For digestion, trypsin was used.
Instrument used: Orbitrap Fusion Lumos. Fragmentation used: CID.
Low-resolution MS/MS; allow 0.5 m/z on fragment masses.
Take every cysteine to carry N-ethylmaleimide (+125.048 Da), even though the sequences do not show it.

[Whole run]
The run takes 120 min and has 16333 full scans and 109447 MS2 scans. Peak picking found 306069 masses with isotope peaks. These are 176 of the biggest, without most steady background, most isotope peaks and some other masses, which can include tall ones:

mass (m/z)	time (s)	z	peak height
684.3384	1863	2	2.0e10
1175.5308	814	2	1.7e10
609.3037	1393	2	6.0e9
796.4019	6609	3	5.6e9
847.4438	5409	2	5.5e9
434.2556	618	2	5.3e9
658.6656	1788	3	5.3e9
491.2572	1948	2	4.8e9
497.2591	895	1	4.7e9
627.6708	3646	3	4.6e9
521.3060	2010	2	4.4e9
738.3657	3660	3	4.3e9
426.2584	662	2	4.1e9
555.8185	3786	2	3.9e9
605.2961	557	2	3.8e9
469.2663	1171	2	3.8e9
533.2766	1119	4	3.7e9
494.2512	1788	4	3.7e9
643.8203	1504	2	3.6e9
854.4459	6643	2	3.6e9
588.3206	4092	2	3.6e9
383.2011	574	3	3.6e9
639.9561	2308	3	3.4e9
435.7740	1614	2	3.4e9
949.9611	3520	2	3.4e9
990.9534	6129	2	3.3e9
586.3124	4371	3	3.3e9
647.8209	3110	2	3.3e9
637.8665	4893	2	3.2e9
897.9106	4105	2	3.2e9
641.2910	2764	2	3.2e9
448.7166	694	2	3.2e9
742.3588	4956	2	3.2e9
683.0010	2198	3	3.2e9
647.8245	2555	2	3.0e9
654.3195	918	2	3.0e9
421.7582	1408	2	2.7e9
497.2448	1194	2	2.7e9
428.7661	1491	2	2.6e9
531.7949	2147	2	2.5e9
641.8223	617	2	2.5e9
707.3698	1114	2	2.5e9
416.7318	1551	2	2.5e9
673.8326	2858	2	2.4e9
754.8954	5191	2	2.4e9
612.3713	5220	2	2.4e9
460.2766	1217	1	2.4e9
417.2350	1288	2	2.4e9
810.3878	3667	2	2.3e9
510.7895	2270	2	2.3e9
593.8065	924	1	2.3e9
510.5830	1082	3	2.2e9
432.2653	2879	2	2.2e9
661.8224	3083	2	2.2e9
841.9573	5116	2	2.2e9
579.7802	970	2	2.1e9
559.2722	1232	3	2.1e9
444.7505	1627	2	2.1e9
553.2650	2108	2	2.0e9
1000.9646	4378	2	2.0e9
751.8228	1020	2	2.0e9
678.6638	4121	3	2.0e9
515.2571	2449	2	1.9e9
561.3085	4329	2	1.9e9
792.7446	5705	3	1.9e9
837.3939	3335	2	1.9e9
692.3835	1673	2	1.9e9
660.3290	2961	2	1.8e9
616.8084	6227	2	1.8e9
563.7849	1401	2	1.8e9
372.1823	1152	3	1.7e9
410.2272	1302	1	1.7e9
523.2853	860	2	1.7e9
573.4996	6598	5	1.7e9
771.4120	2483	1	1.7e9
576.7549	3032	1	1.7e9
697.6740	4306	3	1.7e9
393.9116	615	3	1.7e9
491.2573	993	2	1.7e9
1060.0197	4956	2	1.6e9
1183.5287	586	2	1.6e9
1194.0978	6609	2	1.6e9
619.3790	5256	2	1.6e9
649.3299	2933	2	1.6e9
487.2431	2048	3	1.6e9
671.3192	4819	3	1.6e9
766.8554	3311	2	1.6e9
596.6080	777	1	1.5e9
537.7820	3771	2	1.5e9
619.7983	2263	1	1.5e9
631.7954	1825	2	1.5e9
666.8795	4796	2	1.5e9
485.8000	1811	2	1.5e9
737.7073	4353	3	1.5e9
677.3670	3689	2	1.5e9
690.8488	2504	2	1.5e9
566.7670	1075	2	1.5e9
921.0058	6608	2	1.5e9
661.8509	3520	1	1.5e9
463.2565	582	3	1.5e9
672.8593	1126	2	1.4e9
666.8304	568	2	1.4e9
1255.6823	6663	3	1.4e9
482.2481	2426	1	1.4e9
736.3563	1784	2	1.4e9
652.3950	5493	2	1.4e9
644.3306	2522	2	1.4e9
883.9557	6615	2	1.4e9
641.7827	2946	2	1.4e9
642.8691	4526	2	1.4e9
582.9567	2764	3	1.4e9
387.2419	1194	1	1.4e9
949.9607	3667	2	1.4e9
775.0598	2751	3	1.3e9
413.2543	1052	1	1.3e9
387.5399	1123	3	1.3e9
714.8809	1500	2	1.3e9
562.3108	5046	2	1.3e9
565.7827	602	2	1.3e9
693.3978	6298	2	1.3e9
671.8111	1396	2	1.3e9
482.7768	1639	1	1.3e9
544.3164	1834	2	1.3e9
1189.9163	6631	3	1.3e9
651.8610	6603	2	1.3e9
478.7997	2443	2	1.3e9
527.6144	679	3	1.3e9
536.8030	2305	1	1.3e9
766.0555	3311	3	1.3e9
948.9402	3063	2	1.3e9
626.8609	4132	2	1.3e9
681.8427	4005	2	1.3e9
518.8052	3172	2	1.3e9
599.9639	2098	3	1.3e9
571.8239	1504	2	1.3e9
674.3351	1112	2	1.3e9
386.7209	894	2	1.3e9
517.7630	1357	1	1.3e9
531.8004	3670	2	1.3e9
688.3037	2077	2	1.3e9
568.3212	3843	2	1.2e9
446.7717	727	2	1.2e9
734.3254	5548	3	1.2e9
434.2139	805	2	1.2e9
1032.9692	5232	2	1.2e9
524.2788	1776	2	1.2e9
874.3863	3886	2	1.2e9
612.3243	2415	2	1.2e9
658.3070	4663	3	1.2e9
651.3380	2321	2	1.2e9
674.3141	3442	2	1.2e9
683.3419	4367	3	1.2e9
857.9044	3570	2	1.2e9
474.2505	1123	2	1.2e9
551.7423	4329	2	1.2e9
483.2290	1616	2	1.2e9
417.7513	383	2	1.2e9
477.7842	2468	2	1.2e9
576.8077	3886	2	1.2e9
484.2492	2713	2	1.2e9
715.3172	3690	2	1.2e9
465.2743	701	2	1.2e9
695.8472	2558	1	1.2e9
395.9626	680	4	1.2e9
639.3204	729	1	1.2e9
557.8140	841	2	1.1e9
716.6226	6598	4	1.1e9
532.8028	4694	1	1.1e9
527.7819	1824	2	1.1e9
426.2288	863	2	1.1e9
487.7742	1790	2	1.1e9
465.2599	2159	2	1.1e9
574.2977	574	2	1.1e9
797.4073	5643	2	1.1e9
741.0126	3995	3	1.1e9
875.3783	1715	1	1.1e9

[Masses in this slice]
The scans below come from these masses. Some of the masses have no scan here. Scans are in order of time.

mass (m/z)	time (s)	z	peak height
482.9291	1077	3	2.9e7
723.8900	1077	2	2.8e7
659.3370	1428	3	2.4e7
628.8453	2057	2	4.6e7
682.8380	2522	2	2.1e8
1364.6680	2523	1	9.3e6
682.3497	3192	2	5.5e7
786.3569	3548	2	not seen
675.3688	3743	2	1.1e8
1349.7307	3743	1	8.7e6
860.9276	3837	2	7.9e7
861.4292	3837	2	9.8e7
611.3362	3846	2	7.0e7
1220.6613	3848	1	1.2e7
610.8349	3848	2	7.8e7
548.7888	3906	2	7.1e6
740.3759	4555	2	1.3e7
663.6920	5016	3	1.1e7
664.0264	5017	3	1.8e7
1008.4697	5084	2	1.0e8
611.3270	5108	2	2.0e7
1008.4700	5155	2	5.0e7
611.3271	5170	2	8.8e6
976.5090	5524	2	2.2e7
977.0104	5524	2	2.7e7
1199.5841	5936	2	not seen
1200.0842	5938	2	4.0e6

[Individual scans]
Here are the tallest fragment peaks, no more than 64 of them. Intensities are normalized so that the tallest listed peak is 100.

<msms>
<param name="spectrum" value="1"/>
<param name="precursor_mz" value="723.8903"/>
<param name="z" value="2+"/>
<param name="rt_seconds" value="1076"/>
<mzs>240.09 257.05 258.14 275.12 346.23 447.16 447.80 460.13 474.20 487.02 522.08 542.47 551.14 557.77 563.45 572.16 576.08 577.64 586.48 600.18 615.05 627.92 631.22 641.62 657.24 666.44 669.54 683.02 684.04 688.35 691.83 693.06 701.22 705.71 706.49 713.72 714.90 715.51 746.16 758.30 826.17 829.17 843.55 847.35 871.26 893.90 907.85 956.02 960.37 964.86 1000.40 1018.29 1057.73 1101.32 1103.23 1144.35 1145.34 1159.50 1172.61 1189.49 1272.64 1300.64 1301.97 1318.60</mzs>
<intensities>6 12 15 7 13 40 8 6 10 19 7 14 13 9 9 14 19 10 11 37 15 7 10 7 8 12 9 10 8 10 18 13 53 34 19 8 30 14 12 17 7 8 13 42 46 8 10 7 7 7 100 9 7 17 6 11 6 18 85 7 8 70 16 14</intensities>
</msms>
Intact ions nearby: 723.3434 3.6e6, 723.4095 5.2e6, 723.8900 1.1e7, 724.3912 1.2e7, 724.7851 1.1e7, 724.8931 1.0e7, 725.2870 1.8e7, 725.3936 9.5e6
What it could be: {"MRAQITGLETAQK": "very strong"}
Ion assignments: [(257.05, "y2-H2O"), (275.12, "y2"), (346.23, "y3"), (447.16, "y4"), (487.02, "b4"), (551.14, "b10++"), (572.16, "a5"), (576.08, "y5"), (600.18, "b5"), (701.22, "b6"), (714.90, "precursor-H2O++"), (746.16, "y7"), (758.30, "b7"), (847.35, "y8"), (871.26, "b8"), (960.37, "y9"), (1000.40, "b9"), (1101.32, "b10"), (1159.50, "y11"), (1172.61, "b11"), (1272.64, "a12"), (1300.64, "b12")]

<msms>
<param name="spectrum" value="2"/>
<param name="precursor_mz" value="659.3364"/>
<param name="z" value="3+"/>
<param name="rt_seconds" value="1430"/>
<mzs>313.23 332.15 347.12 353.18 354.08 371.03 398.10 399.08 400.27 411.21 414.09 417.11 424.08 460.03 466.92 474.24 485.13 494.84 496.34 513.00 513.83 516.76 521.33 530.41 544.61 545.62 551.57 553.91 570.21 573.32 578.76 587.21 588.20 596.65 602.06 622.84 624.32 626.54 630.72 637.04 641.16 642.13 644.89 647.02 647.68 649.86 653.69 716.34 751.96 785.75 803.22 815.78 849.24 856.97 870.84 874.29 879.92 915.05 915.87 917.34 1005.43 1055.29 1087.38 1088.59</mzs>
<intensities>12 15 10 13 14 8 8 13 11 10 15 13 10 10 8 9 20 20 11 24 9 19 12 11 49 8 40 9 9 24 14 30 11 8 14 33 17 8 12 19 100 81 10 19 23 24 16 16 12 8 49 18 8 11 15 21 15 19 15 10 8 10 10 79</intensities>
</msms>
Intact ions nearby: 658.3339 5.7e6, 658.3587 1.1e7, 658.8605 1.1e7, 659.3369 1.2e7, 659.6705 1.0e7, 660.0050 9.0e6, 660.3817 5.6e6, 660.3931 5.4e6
What it could be: {"IDRNSIFANAASNQQQAK": "very strong"}
Ion assignments: [(474.24, "y4"), (530.41, "y10++"), (551.57, "b10++"), (587.21, "b11++"), (602.06, "y5"), (716.34, "y6"), (751.96, "b14++"), (803.22, "y7"), (815.78, "b15++"), (874.29, "y8 or y16++"), (879.92, "b16++"), (917.34, "b8")]

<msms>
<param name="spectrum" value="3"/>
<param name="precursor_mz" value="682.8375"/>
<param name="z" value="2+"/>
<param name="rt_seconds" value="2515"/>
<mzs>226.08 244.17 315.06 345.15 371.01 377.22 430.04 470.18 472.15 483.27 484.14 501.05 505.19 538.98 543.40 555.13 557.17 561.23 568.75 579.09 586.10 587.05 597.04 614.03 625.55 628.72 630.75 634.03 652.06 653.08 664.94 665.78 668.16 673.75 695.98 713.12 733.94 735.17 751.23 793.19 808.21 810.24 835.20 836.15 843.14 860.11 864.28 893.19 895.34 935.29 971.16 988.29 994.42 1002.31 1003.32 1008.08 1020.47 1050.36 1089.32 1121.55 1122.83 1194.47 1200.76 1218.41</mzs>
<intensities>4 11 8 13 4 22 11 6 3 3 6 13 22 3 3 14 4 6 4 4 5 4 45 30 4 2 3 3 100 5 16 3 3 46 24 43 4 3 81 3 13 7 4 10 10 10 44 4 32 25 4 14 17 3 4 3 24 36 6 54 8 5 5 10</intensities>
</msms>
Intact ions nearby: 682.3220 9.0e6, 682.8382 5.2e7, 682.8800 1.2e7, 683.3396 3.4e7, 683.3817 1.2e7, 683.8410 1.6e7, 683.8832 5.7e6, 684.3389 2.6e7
What it could be: {"NEADALVFQTEK": "very strong"}
Ion assignments: [(226.08, "b2-H2O"), (244.17, "b2"), (315.06, "b3"), (377.22, "y3"), (430.04, "b4"), (484.14, "b5-NH3"), (501.05, "b5"), (505.19, "y4"), (561.23, "y10++"), (586.10, "a6"), (597.04, "b6-NH3"), (614.03, "b6"), (652.06, "y5"), (653.08, "y5 iso1"), (673.75, "precursor-H2O++"), (713.12, "b7"), (751.23, "y6"), (843.14, "b8-NH3"), (860.11, "b8"), (864.28, "y7"), (935.29, "y8"), (971.16, "b9-NH3"), (988.29, "b9"), (1050.36, "y9"), (1089.32, "b10"), (1121.55, "y10"), (1218.41, "b11")]

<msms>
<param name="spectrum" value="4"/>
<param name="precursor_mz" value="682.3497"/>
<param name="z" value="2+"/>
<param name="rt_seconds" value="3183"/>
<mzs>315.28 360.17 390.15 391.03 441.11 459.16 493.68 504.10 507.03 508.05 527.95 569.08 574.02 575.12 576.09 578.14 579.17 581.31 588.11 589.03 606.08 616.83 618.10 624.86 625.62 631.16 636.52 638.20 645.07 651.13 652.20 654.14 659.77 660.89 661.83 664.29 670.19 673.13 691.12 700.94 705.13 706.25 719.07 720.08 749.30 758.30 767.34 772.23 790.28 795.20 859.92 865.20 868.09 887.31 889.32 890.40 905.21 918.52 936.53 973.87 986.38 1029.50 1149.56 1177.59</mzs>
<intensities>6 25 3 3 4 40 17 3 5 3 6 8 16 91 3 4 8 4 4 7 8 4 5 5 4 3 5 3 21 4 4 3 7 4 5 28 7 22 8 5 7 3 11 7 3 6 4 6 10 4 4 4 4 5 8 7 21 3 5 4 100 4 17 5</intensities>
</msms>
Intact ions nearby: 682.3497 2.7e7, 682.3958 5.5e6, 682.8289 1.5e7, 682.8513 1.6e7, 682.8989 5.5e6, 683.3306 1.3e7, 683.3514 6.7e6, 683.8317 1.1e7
What it could be: {"ITYPMLADPSQK": "very strong"}
Ion assignments: [(360.17, "b3-H2O"), (441.11, "y4-H2O"), (459.16, "y4"), (493.68, "y9++"), (574.02, "y5"), (575.12, "y10++"), (578.14, "a5"), (588.11, "b5-H2O"), (606.08, "b5"), (645.07, "y6"), (673.13, "precursor-H2O++"), (691.12, "a6"), (719.07, "b6"), (758.30, "y7"), (772.23, "b7-H2O"), (790.28, "b7"), (887.31, "b8-H2O"), (889.32, "y8"), (905.21, "b8"), (986.38, "y9"), (1149.56, "y10")]

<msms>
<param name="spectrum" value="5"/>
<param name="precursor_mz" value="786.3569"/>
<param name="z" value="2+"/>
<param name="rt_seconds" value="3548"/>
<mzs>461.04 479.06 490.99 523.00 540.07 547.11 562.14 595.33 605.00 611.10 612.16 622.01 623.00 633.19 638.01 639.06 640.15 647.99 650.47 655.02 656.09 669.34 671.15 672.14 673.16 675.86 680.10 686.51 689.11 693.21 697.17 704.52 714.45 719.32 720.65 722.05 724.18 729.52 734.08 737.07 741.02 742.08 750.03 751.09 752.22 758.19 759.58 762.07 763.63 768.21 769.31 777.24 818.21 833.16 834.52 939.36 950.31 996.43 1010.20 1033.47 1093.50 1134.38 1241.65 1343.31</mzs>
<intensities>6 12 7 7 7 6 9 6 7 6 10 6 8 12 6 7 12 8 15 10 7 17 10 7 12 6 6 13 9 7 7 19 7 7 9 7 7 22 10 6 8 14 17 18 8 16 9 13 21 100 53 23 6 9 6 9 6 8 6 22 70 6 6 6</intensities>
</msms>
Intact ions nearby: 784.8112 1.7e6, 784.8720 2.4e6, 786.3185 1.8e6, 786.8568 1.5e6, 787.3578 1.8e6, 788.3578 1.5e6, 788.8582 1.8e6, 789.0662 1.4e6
What it could be: {"FSDEPYAEAANVMK": "very strong"}
Ion assignments: [(461.04, "b4-H2O"), (479.06, "b4"), (490.99, "y4"), (562.14, "y5"), (633.19, "y6"), (669.34, "y12++"), (762.07, "y7"), (777.24, "precursor-H2O++"), (833.16, "y8"), (939.36, "b8"), (996.43, "y9"), (1010.20, "b9"), (1093.50, "y10")]

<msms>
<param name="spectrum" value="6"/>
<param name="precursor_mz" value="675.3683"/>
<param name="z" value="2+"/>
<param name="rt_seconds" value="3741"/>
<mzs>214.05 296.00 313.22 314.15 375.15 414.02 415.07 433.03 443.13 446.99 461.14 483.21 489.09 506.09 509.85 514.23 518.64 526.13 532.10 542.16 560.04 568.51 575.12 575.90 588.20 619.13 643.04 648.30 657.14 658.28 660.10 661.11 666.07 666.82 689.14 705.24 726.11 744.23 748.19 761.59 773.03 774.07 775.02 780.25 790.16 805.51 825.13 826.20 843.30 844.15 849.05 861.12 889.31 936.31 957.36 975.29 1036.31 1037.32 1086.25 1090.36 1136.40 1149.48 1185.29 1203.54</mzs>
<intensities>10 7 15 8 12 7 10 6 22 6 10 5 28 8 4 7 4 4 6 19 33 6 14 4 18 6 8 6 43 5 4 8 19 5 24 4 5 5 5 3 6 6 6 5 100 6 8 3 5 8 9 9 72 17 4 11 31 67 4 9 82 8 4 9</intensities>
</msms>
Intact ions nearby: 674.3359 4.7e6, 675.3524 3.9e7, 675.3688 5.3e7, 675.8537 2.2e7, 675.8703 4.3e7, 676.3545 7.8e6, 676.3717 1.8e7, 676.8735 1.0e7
What it could be: {"EALFVTTVNEVK": "very strong"}
Ion assignments: [(296.00, "b3-H2O"), (375.15, "y3"), (433.03, "a4"), (443.13, "b4-H2O"), (461.14, "b4"), (489.09, "y4"), (518.64, "y9++"), (532.10, "a5"), (542.16, "b5-H2O"), (560.04, "b5"), (575.12, "y10++"), (588.20, "y5"), (643.04, "b6-H2O"), (661.11, "b6"), (666.07, "precursor-H2O++"), (689.14, "y6"), (744.23, "b7-H2O"), (790.16, "y7"), (843.30, "b8-H2O"), (861.12, "b8"), (889.31, "y8"), (957.36, "b9-H2O"), (975.29, "b9"), (1036.31, "y9"), (1086.25, "b10-H2O"), (1149.48, "y10"), (1185.29, "b11-H2O"), (1203.54, "b11 or y11-NH3")]

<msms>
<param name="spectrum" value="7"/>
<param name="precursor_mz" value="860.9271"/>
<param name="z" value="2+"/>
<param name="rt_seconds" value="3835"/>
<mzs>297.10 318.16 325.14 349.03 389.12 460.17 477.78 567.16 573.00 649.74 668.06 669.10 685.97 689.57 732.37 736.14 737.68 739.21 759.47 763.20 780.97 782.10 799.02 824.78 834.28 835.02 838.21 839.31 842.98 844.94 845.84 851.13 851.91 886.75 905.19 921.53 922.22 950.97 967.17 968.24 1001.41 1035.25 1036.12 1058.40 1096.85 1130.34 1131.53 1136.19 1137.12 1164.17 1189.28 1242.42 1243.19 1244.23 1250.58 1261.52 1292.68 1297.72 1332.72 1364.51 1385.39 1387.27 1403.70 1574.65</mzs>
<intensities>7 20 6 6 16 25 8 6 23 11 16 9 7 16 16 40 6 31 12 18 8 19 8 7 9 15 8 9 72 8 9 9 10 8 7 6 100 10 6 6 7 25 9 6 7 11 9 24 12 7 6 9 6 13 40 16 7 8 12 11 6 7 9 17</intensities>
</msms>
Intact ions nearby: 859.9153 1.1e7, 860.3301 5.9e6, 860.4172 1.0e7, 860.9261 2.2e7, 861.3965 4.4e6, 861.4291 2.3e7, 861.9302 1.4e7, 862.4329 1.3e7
What it could be: {"ENVQNTLGEYLAANGK": "very strong"}
Ion assignments: [(318.16, "y3"), (325.14, "b3-H2O"), (389.12, "y4"), (460.17, "y5"), (567.16, "b5-H2O"), (573.00, "y6"), (668.06, "b6-H2O"), (736.14, "y7"), (739.21, "y14++"), (782.10, "b7-NH3"), (838.21, "b8-H2O"), (839.31, "b8-NH3"), (851.91, "precursor-H2O++"), (922.22, "y9"), (967.17, "b9-H2O"), (1035.25, "y10"), (1036.12, "y10 iso1"), (1130.34, "b10-H2O"), (1131.53, "b10-H2O iso1"), (1250.58, "y12"), (1261.52, "b11"), (1332.72, "b12"), (1385.39, "b13-H2O"), (1403.70, "b13"), (1574.65, "b15")]

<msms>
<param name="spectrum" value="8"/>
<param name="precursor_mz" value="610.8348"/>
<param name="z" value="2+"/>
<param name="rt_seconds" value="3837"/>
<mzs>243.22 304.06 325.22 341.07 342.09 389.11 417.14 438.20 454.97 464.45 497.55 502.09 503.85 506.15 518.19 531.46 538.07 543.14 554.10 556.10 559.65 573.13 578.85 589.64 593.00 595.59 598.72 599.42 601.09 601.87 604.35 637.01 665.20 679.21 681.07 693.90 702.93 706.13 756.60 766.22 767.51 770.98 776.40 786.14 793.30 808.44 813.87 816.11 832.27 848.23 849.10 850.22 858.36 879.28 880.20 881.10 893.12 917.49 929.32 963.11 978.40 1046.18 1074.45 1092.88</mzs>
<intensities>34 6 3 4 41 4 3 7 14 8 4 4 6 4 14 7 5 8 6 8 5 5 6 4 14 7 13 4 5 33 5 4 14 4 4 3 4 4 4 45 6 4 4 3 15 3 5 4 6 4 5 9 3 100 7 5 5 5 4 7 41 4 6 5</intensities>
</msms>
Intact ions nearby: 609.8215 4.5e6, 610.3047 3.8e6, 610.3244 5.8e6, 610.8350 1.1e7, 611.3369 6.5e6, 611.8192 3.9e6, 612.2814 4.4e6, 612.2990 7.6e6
What it could be: {"NGAVITFTLER": "very strong"}
Ion assignments: [(243.22, "b3"), (304.06, "y2"), (342.09, "b4"), (417.14, "y3"), (438.20, "b5-NH3"), (454.97, "b5"), (518.19, "y4"), (538.07, "b6-H2O"), (556.10, "b6"), (601.87, "precursor-H2O++"), (665.20, "y5"), (766.22, "y6"), (879.28, "y7"), (880.20, "y7 iso1"), (917.49, "b9"), (978.40, "y8")]

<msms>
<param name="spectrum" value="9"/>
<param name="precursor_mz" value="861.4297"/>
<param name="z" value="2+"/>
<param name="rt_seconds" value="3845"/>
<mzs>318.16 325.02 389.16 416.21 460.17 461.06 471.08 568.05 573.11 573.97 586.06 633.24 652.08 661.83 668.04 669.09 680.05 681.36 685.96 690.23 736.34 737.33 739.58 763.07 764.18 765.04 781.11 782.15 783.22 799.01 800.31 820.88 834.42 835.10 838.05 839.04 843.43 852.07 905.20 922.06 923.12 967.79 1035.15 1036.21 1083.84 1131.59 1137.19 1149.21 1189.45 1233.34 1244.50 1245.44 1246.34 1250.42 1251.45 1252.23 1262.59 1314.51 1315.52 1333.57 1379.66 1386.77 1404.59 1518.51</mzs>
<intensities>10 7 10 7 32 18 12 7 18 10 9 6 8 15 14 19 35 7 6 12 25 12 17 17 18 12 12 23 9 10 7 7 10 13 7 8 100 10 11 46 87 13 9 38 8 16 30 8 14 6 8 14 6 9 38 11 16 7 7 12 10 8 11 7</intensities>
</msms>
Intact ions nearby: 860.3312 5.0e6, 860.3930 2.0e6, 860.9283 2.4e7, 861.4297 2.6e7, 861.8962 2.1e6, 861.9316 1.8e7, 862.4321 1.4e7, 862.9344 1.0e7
Against scan 7, the neutral mass is about 1.01 Da heavier. Recurring here: that scan's y3, y4, y5, y6, y7 and y9.
What it could be: {"ENVQN[+0.9840]TLGEYLAANGK": "strong"}
Ion assignments: [(318.16, "y3"), (325.02, "b3-H2O"), (389.16, "y4"), (460.17, "y5"), (471.08, "b4"), (568.05, "b5-H2O"), (573.11, "y6"), (586.06, "b5"), (669.09, "b6-H2O"), (681.36, "y13-H2O++"), (690.23, "y13++"), (736.34, "y7"), (737.33, "y7 iso1"), (782.15, "b7-H2O"), (800.31, "b7"), (922.06, "y9"), (1149.21, "b10"), (1233.34, "y12-H2O"), (1244.50, "b11-H2O"), (1245.44, "b11-NH3"), (1246.34, "b11-NH3 iso1"), (1251.45, "y12"), (1262.59, "b11"), (1333.57, "b12"), (1379.66, "y13"), (1404.59, "b13"), (1518.51, "b14")]

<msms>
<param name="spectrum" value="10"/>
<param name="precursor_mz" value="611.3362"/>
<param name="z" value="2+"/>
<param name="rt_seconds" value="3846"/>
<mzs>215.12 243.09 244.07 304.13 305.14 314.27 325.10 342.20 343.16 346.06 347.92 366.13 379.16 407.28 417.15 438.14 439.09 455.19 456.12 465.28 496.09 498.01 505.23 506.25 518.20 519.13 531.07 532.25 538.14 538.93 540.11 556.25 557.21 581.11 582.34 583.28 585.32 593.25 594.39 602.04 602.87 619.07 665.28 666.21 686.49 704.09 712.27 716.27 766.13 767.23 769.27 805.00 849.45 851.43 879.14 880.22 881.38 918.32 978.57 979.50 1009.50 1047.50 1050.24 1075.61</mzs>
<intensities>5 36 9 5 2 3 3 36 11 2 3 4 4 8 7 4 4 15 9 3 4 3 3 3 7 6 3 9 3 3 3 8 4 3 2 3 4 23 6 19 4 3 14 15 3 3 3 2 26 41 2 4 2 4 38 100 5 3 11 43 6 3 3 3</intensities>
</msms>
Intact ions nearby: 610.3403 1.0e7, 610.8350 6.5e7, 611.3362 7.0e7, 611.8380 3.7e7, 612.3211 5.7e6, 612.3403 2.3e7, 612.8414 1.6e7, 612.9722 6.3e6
What it could be: {"NGAVITFTLER via the M+1 peak": "strong"}
Ion assignments: [(215.12, "a3"), (243.09, "b3"), (304.13, "y2"), (325.10, "b4-NH3"), (342.20, "b4"), (417.15, "y3"), (438.14, "b5-NH3"), (455.19, "b5"), (518.20, "y4"), (538.14, "b6-H2O"), (556.25, "b6"), (602.04, "precursor-H2O++"), (665.28, "y5"), (978.57, "y8")]

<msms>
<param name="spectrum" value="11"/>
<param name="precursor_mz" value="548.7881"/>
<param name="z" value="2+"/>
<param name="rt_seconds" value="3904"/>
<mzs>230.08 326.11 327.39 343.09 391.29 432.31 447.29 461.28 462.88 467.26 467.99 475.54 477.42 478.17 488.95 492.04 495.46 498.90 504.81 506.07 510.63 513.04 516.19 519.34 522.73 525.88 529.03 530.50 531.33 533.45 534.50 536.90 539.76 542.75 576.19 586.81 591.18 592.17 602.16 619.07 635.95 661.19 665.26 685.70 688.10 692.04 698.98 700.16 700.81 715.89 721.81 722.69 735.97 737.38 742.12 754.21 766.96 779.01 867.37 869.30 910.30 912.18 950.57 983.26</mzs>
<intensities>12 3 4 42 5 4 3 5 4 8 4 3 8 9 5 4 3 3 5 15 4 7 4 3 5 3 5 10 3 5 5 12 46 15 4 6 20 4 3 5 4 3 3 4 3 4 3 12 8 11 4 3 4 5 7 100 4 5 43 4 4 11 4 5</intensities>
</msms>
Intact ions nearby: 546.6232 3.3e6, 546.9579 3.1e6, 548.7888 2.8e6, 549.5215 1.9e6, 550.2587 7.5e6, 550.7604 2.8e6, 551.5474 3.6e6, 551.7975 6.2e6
What it could be: {"NDIYLSLMK": "very strong"}
Ion assignments: [(230.08, "b2"), (326.11, "b3-NH3"), (343.09, "b3"), (391.29, "y3"), (478.17, "y4"), (506.07, "b4"), (539.76, "precursor-H2O++"), (591.18, "y5"), (592.17, "y5 iso1"), (602.16, "b5-NH3"), (619.07, "b5"), (688.10, "b6-H2O"), (754.21, "y6"), (867.37, "y7")]

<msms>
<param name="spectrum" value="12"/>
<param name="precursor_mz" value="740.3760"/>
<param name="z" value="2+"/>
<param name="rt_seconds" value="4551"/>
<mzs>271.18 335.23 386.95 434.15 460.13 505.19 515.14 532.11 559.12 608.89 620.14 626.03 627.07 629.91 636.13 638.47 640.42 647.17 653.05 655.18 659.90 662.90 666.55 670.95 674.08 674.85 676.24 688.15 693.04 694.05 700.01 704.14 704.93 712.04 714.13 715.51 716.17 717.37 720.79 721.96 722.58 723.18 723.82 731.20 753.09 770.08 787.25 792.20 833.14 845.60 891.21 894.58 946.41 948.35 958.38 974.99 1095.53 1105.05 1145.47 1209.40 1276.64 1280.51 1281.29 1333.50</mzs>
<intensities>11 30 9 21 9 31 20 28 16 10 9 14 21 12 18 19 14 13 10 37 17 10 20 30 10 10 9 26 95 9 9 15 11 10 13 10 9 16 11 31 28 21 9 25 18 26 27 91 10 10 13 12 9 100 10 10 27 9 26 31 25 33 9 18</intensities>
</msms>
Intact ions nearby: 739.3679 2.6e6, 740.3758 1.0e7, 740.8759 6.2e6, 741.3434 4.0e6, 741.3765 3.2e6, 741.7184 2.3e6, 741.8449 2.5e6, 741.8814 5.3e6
What it could be: {"AQANFGVVGMAVMGK": "very strong"}
Ion assignments: [(271.18, "b3"), (335.23, "y3"), (434.15, "y4"), (505.19, "y5"), (515.14, "b5-NH3"), (532.11, "b5"), (636.13, "y6"), (688.15, "b7"), (693.04, "y7"), (694.05, "y7 iso1"), (731.20, "precursor-H2O++"), (787.25, "b8"), (792.20, "y8"), (891.21, "y9"), (948.35, "y10"), (958.38, "b10-NH3"), (1095.53, "y11"), (1145.47, "b12"), (1209.40, "y12"), (1276.64, "b13"), (1280.51, "y13"), (1333.50, "b14")]

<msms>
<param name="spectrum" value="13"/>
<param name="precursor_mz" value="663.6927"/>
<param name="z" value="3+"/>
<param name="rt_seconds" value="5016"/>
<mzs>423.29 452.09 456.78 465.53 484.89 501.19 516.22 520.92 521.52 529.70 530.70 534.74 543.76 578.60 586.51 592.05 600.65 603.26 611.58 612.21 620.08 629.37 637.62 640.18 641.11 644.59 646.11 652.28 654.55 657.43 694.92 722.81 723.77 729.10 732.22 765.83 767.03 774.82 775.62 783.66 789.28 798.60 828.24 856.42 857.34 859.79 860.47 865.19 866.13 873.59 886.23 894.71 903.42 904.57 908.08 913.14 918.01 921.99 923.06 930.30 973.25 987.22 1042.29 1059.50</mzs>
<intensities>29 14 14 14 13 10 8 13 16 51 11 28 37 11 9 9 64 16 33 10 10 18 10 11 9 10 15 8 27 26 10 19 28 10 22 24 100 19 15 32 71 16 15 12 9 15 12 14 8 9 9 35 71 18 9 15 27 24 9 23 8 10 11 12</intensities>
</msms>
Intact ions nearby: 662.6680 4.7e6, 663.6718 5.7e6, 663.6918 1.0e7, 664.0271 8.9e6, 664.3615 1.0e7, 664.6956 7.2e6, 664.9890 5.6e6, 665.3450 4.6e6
What it could be: {"MHNIGTIYGVNGPVIYLK": "very strong"}
Ion assignments: [(423.29, "y3"), (543.76, "b10++"), (600.65, "b11++"), (611.58, "y11++"), (629.37, "b12++"), (732.22, "y6"), (767.03, "b7"), (783.66, "b15++"), (789.28, "y7"), (903.42, "y8"), (904.57, "y8 iso1"), (921.99, "b17++"), (930.30, "b8"), (987.22, "b9"), (1059.50, "y10")]

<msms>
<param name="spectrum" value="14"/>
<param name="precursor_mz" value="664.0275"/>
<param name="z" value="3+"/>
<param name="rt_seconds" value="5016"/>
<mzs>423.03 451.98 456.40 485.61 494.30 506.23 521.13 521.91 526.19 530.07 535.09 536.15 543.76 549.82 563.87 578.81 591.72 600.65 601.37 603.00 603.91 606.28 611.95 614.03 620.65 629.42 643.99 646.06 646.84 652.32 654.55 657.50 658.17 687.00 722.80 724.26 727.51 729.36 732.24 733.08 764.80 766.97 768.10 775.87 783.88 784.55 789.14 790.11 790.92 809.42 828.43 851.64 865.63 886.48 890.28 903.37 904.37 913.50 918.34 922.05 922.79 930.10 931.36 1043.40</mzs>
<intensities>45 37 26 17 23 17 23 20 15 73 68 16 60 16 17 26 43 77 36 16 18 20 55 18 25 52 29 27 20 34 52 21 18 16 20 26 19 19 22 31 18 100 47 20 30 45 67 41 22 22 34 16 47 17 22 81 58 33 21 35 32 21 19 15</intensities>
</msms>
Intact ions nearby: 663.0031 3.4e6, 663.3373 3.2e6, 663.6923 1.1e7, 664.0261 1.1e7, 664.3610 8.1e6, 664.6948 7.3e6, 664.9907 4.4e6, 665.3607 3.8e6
What it could be: {"MHNIGTIYGVNGPVIYLK via the M+1 peak": "very strong"}
Ion assignments: [(423.03, "y3"), (494.30, "b9++"), (530.07, "y10++"), (543.76, "b10++"), (600.65, "b11++"), (611.95, "y11++"), (629.42, "b12++"), (727.51, "b14++"), (732.24, "y6"), (783.88, "b15++"), (789.14, "y7"), (790.11, "y7 iso1"), (865.63, "b16++"), (903.37, "y8"), (904.37, "y8 iso1"), (922.05, "b17++")]

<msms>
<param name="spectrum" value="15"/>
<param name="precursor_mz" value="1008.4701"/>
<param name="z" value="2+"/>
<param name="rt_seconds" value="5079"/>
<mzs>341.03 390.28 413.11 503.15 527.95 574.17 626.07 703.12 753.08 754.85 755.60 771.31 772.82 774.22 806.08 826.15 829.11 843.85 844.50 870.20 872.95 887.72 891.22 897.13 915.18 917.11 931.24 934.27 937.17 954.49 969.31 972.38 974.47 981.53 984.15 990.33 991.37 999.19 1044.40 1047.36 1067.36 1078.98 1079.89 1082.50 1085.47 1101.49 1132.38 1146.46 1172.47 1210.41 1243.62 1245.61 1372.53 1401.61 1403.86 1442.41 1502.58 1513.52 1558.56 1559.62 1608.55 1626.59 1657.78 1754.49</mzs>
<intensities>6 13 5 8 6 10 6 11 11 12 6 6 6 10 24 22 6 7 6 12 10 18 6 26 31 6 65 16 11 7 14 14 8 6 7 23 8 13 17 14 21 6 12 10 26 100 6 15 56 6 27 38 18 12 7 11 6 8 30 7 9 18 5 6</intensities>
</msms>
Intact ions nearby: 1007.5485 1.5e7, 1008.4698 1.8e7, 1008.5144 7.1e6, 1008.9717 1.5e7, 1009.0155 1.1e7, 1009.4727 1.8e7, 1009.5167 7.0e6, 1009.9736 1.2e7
What it could be: {"AGTEVGEEAAGLCEAIQSR": "very strong"}
Ion assignments: [(341.03, "b4-H2O"), (390.28, "y3"), (503.15, "y4"), (574.17, "y5"), (626.07, "b7-H2O"), (703.12, "y6"), (826.15, "b9-H2O"), (844.50, "b9"), (915.18, "b10"), (931.24, "y7"), (954.49, "b11-H2O"), (972.38, "b11"), (999.19, "precursor-H2O++"), (1044.40, "y8"), (1067.36, "b12-H2O"), (1085.47, "b12"), (1101.49, "y9"), (1172.47, "y10"), (1243.62, "y11"), (1372.53, "y12"), (1442.41, "b14"), (1513.52, "b15"), (1558.56, "y14"), (1559.62, "y14 iso1"), (1608.55, "b16-H2O"), (1626.59, "b16"), (1657.78, "y15"), (1754.49, "b17")]

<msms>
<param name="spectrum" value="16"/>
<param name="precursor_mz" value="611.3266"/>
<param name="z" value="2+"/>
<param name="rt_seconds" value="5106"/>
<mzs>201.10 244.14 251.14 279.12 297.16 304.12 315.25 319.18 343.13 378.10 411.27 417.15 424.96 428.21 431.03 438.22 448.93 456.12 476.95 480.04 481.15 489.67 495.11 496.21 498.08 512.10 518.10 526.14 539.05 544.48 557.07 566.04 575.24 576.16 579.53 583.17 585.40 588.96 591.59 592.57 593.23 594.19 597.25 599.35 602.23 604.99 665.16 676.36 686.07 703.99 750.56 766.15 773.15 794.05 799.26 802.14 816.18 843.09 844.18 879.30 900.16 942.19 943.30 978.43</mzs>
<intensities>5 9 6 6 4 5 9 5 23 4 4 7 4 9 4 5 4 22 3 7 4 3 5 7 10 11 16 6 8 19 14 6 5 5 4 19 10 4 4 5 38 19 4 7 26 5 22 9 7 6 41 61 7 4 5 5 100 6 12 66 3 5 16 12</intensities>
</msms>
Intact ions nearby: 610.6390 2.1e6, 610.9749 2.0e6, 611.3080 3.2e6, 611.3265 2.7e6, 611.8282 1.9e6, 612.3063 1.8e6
Against scan 8, the neutral mass is about 0.98 Da heavier. Recurring here: scan 8's y2, y3, y4, y5, y6, y7 and y8.
What it could be: {"N[+0.9840]GAVITFTLER": "very strong"}
Ion assignments: [(304.12, "y2"), (343.13, "b4"), (417.15, "y3"), (456.12, "b5"), (489.67, "y8++"), (518.10, "y4"), (539.05, "b6-H2O"), (557.07, "b6"), (602.23, "precursor-H2O++"), (665.16, "y5"), (766.15, "y6"), (879.30, "y7"), (978.43, "y8")]

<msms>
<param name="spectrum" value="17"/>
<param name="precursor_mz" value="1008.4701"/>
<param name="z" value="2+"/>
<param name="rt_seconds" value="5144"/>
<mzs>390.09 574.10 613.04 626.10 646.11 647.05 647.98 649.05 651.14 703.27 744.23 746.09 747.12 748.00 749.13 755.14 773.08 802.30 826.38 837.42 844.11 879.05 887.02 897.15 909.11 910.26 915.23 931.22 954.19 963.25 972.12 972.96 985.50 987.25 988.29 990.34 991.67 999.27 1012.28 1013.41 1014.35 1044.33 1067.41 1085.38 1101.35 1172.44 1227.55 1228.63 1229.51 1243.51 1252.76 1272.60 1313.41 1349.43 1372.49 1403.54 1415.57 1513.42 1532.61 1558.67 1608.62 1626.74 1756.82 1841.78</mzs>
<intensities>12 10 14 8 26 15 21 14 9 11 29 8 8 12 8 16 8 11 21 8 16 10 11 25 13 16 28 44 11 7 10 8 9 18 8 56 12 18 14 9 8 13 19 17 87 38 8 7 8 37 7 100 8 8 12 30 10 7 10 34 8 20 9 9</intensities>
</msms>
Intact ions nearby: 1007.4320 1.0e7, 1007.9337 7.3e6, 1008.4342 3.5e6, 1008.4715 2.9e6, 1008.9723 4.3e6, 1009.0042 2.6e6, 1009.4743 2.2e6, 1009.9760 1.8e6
The same precursor as scan 15. Shared peaks include scan 15's y6, y7, y8, y9, y10, y11, y12 and y14.
What it could be: {"AGTEVGEEAAGLCEAIQSR": "very strong"}
Ion assignments: [(390.09, "y3"), (574.10, "y5"), (626.10, "b7-H2O"), (703.27, "y6"), (755.14, "b8-H2O"), (773.08, "b8"), (826.38, "b9-H2O"), (844.11, "b9"), (897.15, "b10-H2O"), (915.23, "b10"), (931.22, "y7"), (954.19, "b11-H2O"), (972.12, "b11"), (999.27, "precursor-H2O++"), (1044.33, "y8"), (1067.41, "b12-H2O"), (1085.38, "b12"), (1101.35, "y9"), (1172.44, "y10"), (1243.51, "y11"), (1313.41, "b13"), (1372.49, "y12"), (1513.42, "b15"), (1558.67, "y14"), (1608.62, "b16-H2O"), (1626.74, "b16"), (1841.78, "b18")]

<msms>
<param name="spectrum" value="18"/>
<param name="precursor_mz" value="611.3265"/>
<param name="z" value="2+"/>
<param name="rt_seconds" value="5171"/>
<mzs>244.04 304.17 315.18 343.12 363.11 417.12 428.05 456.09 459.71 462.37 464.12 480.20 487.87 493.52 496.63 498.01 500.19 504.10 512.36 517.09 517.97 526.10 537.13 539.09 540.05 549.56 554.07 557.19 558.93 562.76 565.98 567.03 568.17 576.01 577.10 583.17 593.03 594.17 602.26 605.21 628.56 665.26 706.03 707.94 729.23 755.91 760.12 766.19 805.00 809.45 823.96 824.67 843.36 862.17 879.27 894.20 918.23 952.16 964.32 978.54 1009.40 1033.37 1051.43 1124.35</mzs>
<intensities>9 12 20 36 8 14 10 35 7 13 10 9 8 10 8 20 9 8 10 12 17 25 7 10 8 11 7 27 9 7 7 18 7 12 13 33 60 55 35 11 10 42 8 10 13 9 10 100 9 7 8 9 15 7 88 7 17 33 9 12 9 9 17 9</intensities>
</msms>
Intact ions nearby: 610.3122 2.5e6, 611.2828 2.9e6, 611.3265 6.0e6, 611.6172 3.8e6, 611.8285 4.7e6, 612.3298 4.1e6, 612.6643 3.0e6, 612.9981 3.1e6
Same precursor as scan 16. The peaks in common include scan 16's b6, y2, y3, y4, y5, y6, y7 and y8.
What it could be: {"N[+0.9840]GAVITFTLER": "strong"}
Ion assignments: [(244.04, "b3"), (304.17, "y2"), (315.18, "a4"), (343.12, "b4"), (417.12, "y3"), (456.09, "b5"), (500.19, "y4-H2O"), (517.97, "y4"), (539.09, "b6-H2O"), (554.07, "y10++"), (557.19, "b6"), (602.26, "precursor-H2O++"), (665.26, "y5"), (766.19, "y6"), (862.17, "y7-NH3"), (879.27, "y7"), (918.23, "b9"), (978.54, "y8")]

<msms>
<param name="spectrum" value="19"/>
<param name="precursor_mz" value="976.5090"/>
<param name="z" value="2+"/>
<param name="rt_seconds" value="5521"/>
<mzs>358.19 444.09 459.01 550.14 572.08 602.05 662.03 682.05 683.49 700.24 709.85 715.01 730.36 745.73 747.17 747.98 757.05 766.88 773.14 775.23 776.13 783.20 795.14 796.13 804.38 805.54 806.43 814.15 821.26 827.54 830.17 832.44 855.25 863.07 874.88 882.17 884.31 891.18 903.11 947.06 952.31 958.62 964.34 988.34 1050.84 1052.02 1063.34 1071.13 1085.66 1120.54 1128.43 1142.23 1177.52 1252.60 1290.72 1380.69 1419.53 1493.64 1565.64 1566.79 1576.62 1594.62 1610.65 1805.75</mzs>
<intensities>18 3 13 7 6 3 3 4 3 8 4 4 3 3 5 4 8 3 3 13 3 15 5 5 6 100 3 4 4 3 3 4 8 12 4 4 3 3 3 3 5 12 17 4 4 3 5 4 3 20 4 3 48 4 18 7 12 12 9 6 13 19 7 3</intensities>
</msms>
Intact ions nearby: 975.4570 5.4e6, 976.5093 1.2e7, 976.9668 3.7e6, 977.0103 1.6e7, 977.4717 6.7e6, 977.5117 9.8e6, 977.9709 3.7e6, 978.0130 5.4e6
What it could be: {"IGGASFELGGVTYQLTPNK": "very strong"}
Ion assignments: [(358.19, "y3"), (459.01, "y4"), (572.08, "y5"), (662.03, "b7"), (700.24, "y6"), (747.17, "a8"), (757.05, "b8-H2O"), (775.23, "b8"), (776.13, "b8 iso1"), (814.15, "b9-H2O"), (827.54, "y15++"), (832.44, "b9"), (863.07, "y16++ or y7"), (964.34, "y8"), (988.34, "b11"), (1063.34, "y9"), (1120.54, "y10"), (1177.52, "y11"), (1252.60, "b13"), (1290.72, "y12"), (1380.69, "b14"), (1419.53, "y13"), (1493.64, "b15"), (1576.62, "b16-H2O"), (1594.62, "b16"), (1805.75, "b18")]

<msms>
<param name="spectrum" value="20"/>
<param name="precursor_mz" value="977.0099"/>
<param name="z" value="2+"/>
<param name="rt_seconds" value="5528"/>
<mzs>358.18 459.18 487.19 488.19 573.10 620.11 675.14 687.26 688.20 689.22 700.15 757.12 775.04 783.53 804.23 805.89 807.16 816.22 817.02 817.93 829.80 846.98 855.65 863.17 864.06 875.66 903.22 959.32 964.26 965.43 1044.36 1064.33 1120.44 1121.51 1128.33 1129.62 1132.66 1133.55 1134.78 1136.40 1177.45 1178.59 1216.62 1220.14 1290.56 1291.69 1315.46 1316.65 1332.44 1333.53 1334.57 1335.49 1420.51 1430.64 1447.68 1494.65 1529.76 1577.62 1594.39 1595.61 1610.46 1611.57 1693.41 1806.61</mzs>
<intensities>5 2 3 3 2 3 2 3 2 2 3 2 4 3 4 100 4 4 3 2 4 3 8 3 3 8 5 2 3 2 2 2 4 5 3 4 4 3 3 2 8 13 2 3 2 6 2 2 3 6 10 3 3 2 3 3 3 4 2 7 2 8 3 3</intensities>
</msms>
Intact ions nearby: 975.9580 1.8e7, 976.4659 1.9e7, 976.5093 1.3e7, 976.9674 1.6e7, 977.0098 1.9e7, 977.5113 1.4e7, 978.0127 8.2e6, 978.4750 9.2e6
What it could be: {"IGGASFELGGVTYQ[+0.9840]LTPNK": "moderate", "IGGASFELGGVTYQLTPNK via the M+1 peak": "very weak"}
The 1 Da shift has two readings: isotope or deamidation.
Ion assignments under the best match: [(459.18, "y4"), (1121.51, "y10"), (1178.59, "y11"), (1291.69, "y12"), (1494.65, "b15"), (1577.62, "b16-H2O"), (1595.61, "b16")]

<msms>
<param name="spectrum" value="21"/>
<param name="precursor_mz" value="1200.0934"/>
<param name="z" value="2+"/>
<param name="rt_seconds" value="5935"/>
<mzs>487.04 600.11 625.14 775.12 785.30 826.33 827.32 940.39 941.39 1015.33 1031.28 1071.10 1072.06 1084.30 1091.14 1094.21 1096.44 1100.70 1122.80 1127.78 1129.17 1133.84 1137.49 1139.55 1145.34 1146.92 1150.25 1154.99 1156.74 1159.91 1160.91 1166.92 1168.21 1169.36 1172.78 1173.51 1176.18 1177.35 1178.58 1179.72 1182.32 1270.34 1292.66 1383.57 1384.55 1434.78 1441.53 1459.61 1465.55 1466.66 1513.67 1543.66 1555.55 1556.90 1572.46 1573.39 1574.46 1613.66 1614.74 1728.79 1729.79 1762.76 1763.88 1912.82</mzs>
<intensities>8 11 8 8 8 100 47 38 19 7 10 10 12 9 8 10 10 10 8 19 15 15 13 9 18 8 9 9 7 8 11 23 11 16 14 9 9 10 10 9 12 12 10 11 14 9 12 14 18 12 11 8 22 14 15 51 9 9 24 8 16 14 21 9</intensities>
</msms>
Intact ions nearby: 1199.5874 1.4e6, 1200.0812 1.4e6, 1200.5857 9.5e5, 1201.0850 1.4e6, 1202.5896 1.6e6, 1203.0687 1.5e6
What it could be: {"MIYYVDTEN[+0.9840]TDLNPELQAIR": "weak", "MIYYVDTENTDLN[+0.9840]PELQAIR": "very weak"}
Ion assignments under the best match: [(487.04, "y4"), (600.11, "y5"), (785.30, "b6"), (826.33, "y7"), (827.32, "y7 iso1"), (940.39, "y8"), (941.39, "y8 iso1"), (1015.33, "b8"), (1384.55, "y12"), (1441.53, "b12-H2O"), (1459.61, "b12"), (1513.67, "y13"), (1555.55, "b13-H2O"), (1573.39, "b13"), (1574.46, "b13 iso1"), (1614.74, "y14"), (1729.79, "y15"), (1912.82, "b16")]

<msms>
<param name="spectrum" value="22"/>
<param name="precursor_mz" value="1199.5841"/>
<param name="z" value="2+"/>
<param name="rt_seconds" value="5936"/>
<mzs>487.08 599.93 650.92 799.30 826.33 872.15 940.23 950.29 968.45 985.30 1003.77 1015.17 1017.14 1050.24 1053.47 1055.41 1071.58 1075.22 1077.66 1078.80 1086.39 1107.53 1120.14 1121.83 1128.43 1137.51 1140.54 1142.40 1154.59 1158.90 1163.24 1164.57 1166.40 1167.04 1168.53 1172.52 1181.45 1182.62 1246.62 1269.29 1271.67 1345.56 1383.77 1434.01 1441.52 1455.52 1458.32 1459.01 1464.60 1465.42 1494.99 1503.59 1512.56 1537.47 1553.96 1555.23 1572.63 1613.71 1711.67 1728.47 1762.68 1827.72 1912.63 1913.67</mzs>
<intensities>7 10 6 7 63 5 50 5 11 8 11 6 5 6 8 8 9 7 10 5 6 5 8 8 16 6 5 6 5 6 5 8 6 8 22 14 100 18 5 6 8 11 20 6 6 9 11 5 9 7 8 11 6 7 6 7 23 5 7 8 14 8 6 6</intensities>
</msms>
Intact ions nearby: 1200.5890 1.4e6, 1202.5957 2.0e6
What it could be: {"MIYYVDTENTDLNPELQAIR": "very strong"}
Ion assignments: [(487.08, "y4"), (826.33, "y7"), (940.23, "y8"), (1015.17, "b8"), (1053.47, "y9"), (1077.66, "y18++"), (1168.53, "y10"), (1345.56, "b11"), (1383.77, "y12"), (1441.52, "b12-NH3"), (1458.32, "b12"), (1512.56, "y13"), (1572.63, "b13"), (1613.71, "y14"), (1711.67, "y15-NH3"), (1827.72, "y16")]

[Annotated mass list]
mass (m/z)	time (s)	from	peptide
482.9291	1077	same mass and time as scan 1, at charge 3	MRAQITGLETAQK
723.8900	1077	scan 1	MRAQITGLETAQK
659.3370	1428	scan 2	IDRNSIFANAASNQQQAK
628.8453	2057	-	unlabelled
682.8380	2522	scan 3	NEADALVFQTEK
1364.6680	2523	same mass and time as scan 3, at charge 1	NEADALVFQTEK
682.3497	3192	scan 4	ITYPMLADPSQK
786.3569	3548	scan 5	FSDEPYAEAANVMK
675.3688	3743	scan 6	EALFVTTVNEVK
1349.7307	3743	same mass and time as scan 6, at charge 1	EALFVTTVNEVK
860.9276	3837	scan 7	ENVQNTLGEYLAANGK
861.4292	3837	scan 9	ENVQN[+0.9840]TLGEYLAANGK
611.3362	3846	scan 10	NGAVITFTLER via the M+1 peak
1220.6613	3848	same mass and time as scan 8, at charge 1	NGAVITFTLER
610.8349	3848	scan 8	NGAVITFTLER
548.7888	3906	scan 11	NDIYLSLMK
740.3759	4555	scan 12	AQANFGVVGMAVMGK
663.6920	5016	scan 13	MHNIGTIYGVNGPVIYLK
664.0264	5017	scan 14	MHNIGTIYGVNGPVIYLK via the M+1 peak
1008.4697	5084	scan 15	AGTEVGEEAAGLCEAIQSR
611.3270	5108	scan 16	N[+0.9840]GAVITFTLER
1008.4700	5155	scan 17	AGTEVGEEAAGLCEAIQSR
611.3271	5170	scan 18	N[+0.9840]GAVITFTLER
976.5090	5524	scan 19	IGGASFELGGVTYQLTPNK
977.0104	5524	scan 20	IGGASFELGGVTYQ[+0.9840]LTPNK (uncertain)
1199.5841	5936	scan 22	MIYYVDTENTDLNPELQAIR
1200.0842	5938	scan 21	MIYYVDTEN[+0.9840]TDLNPELQAIR (uncertain)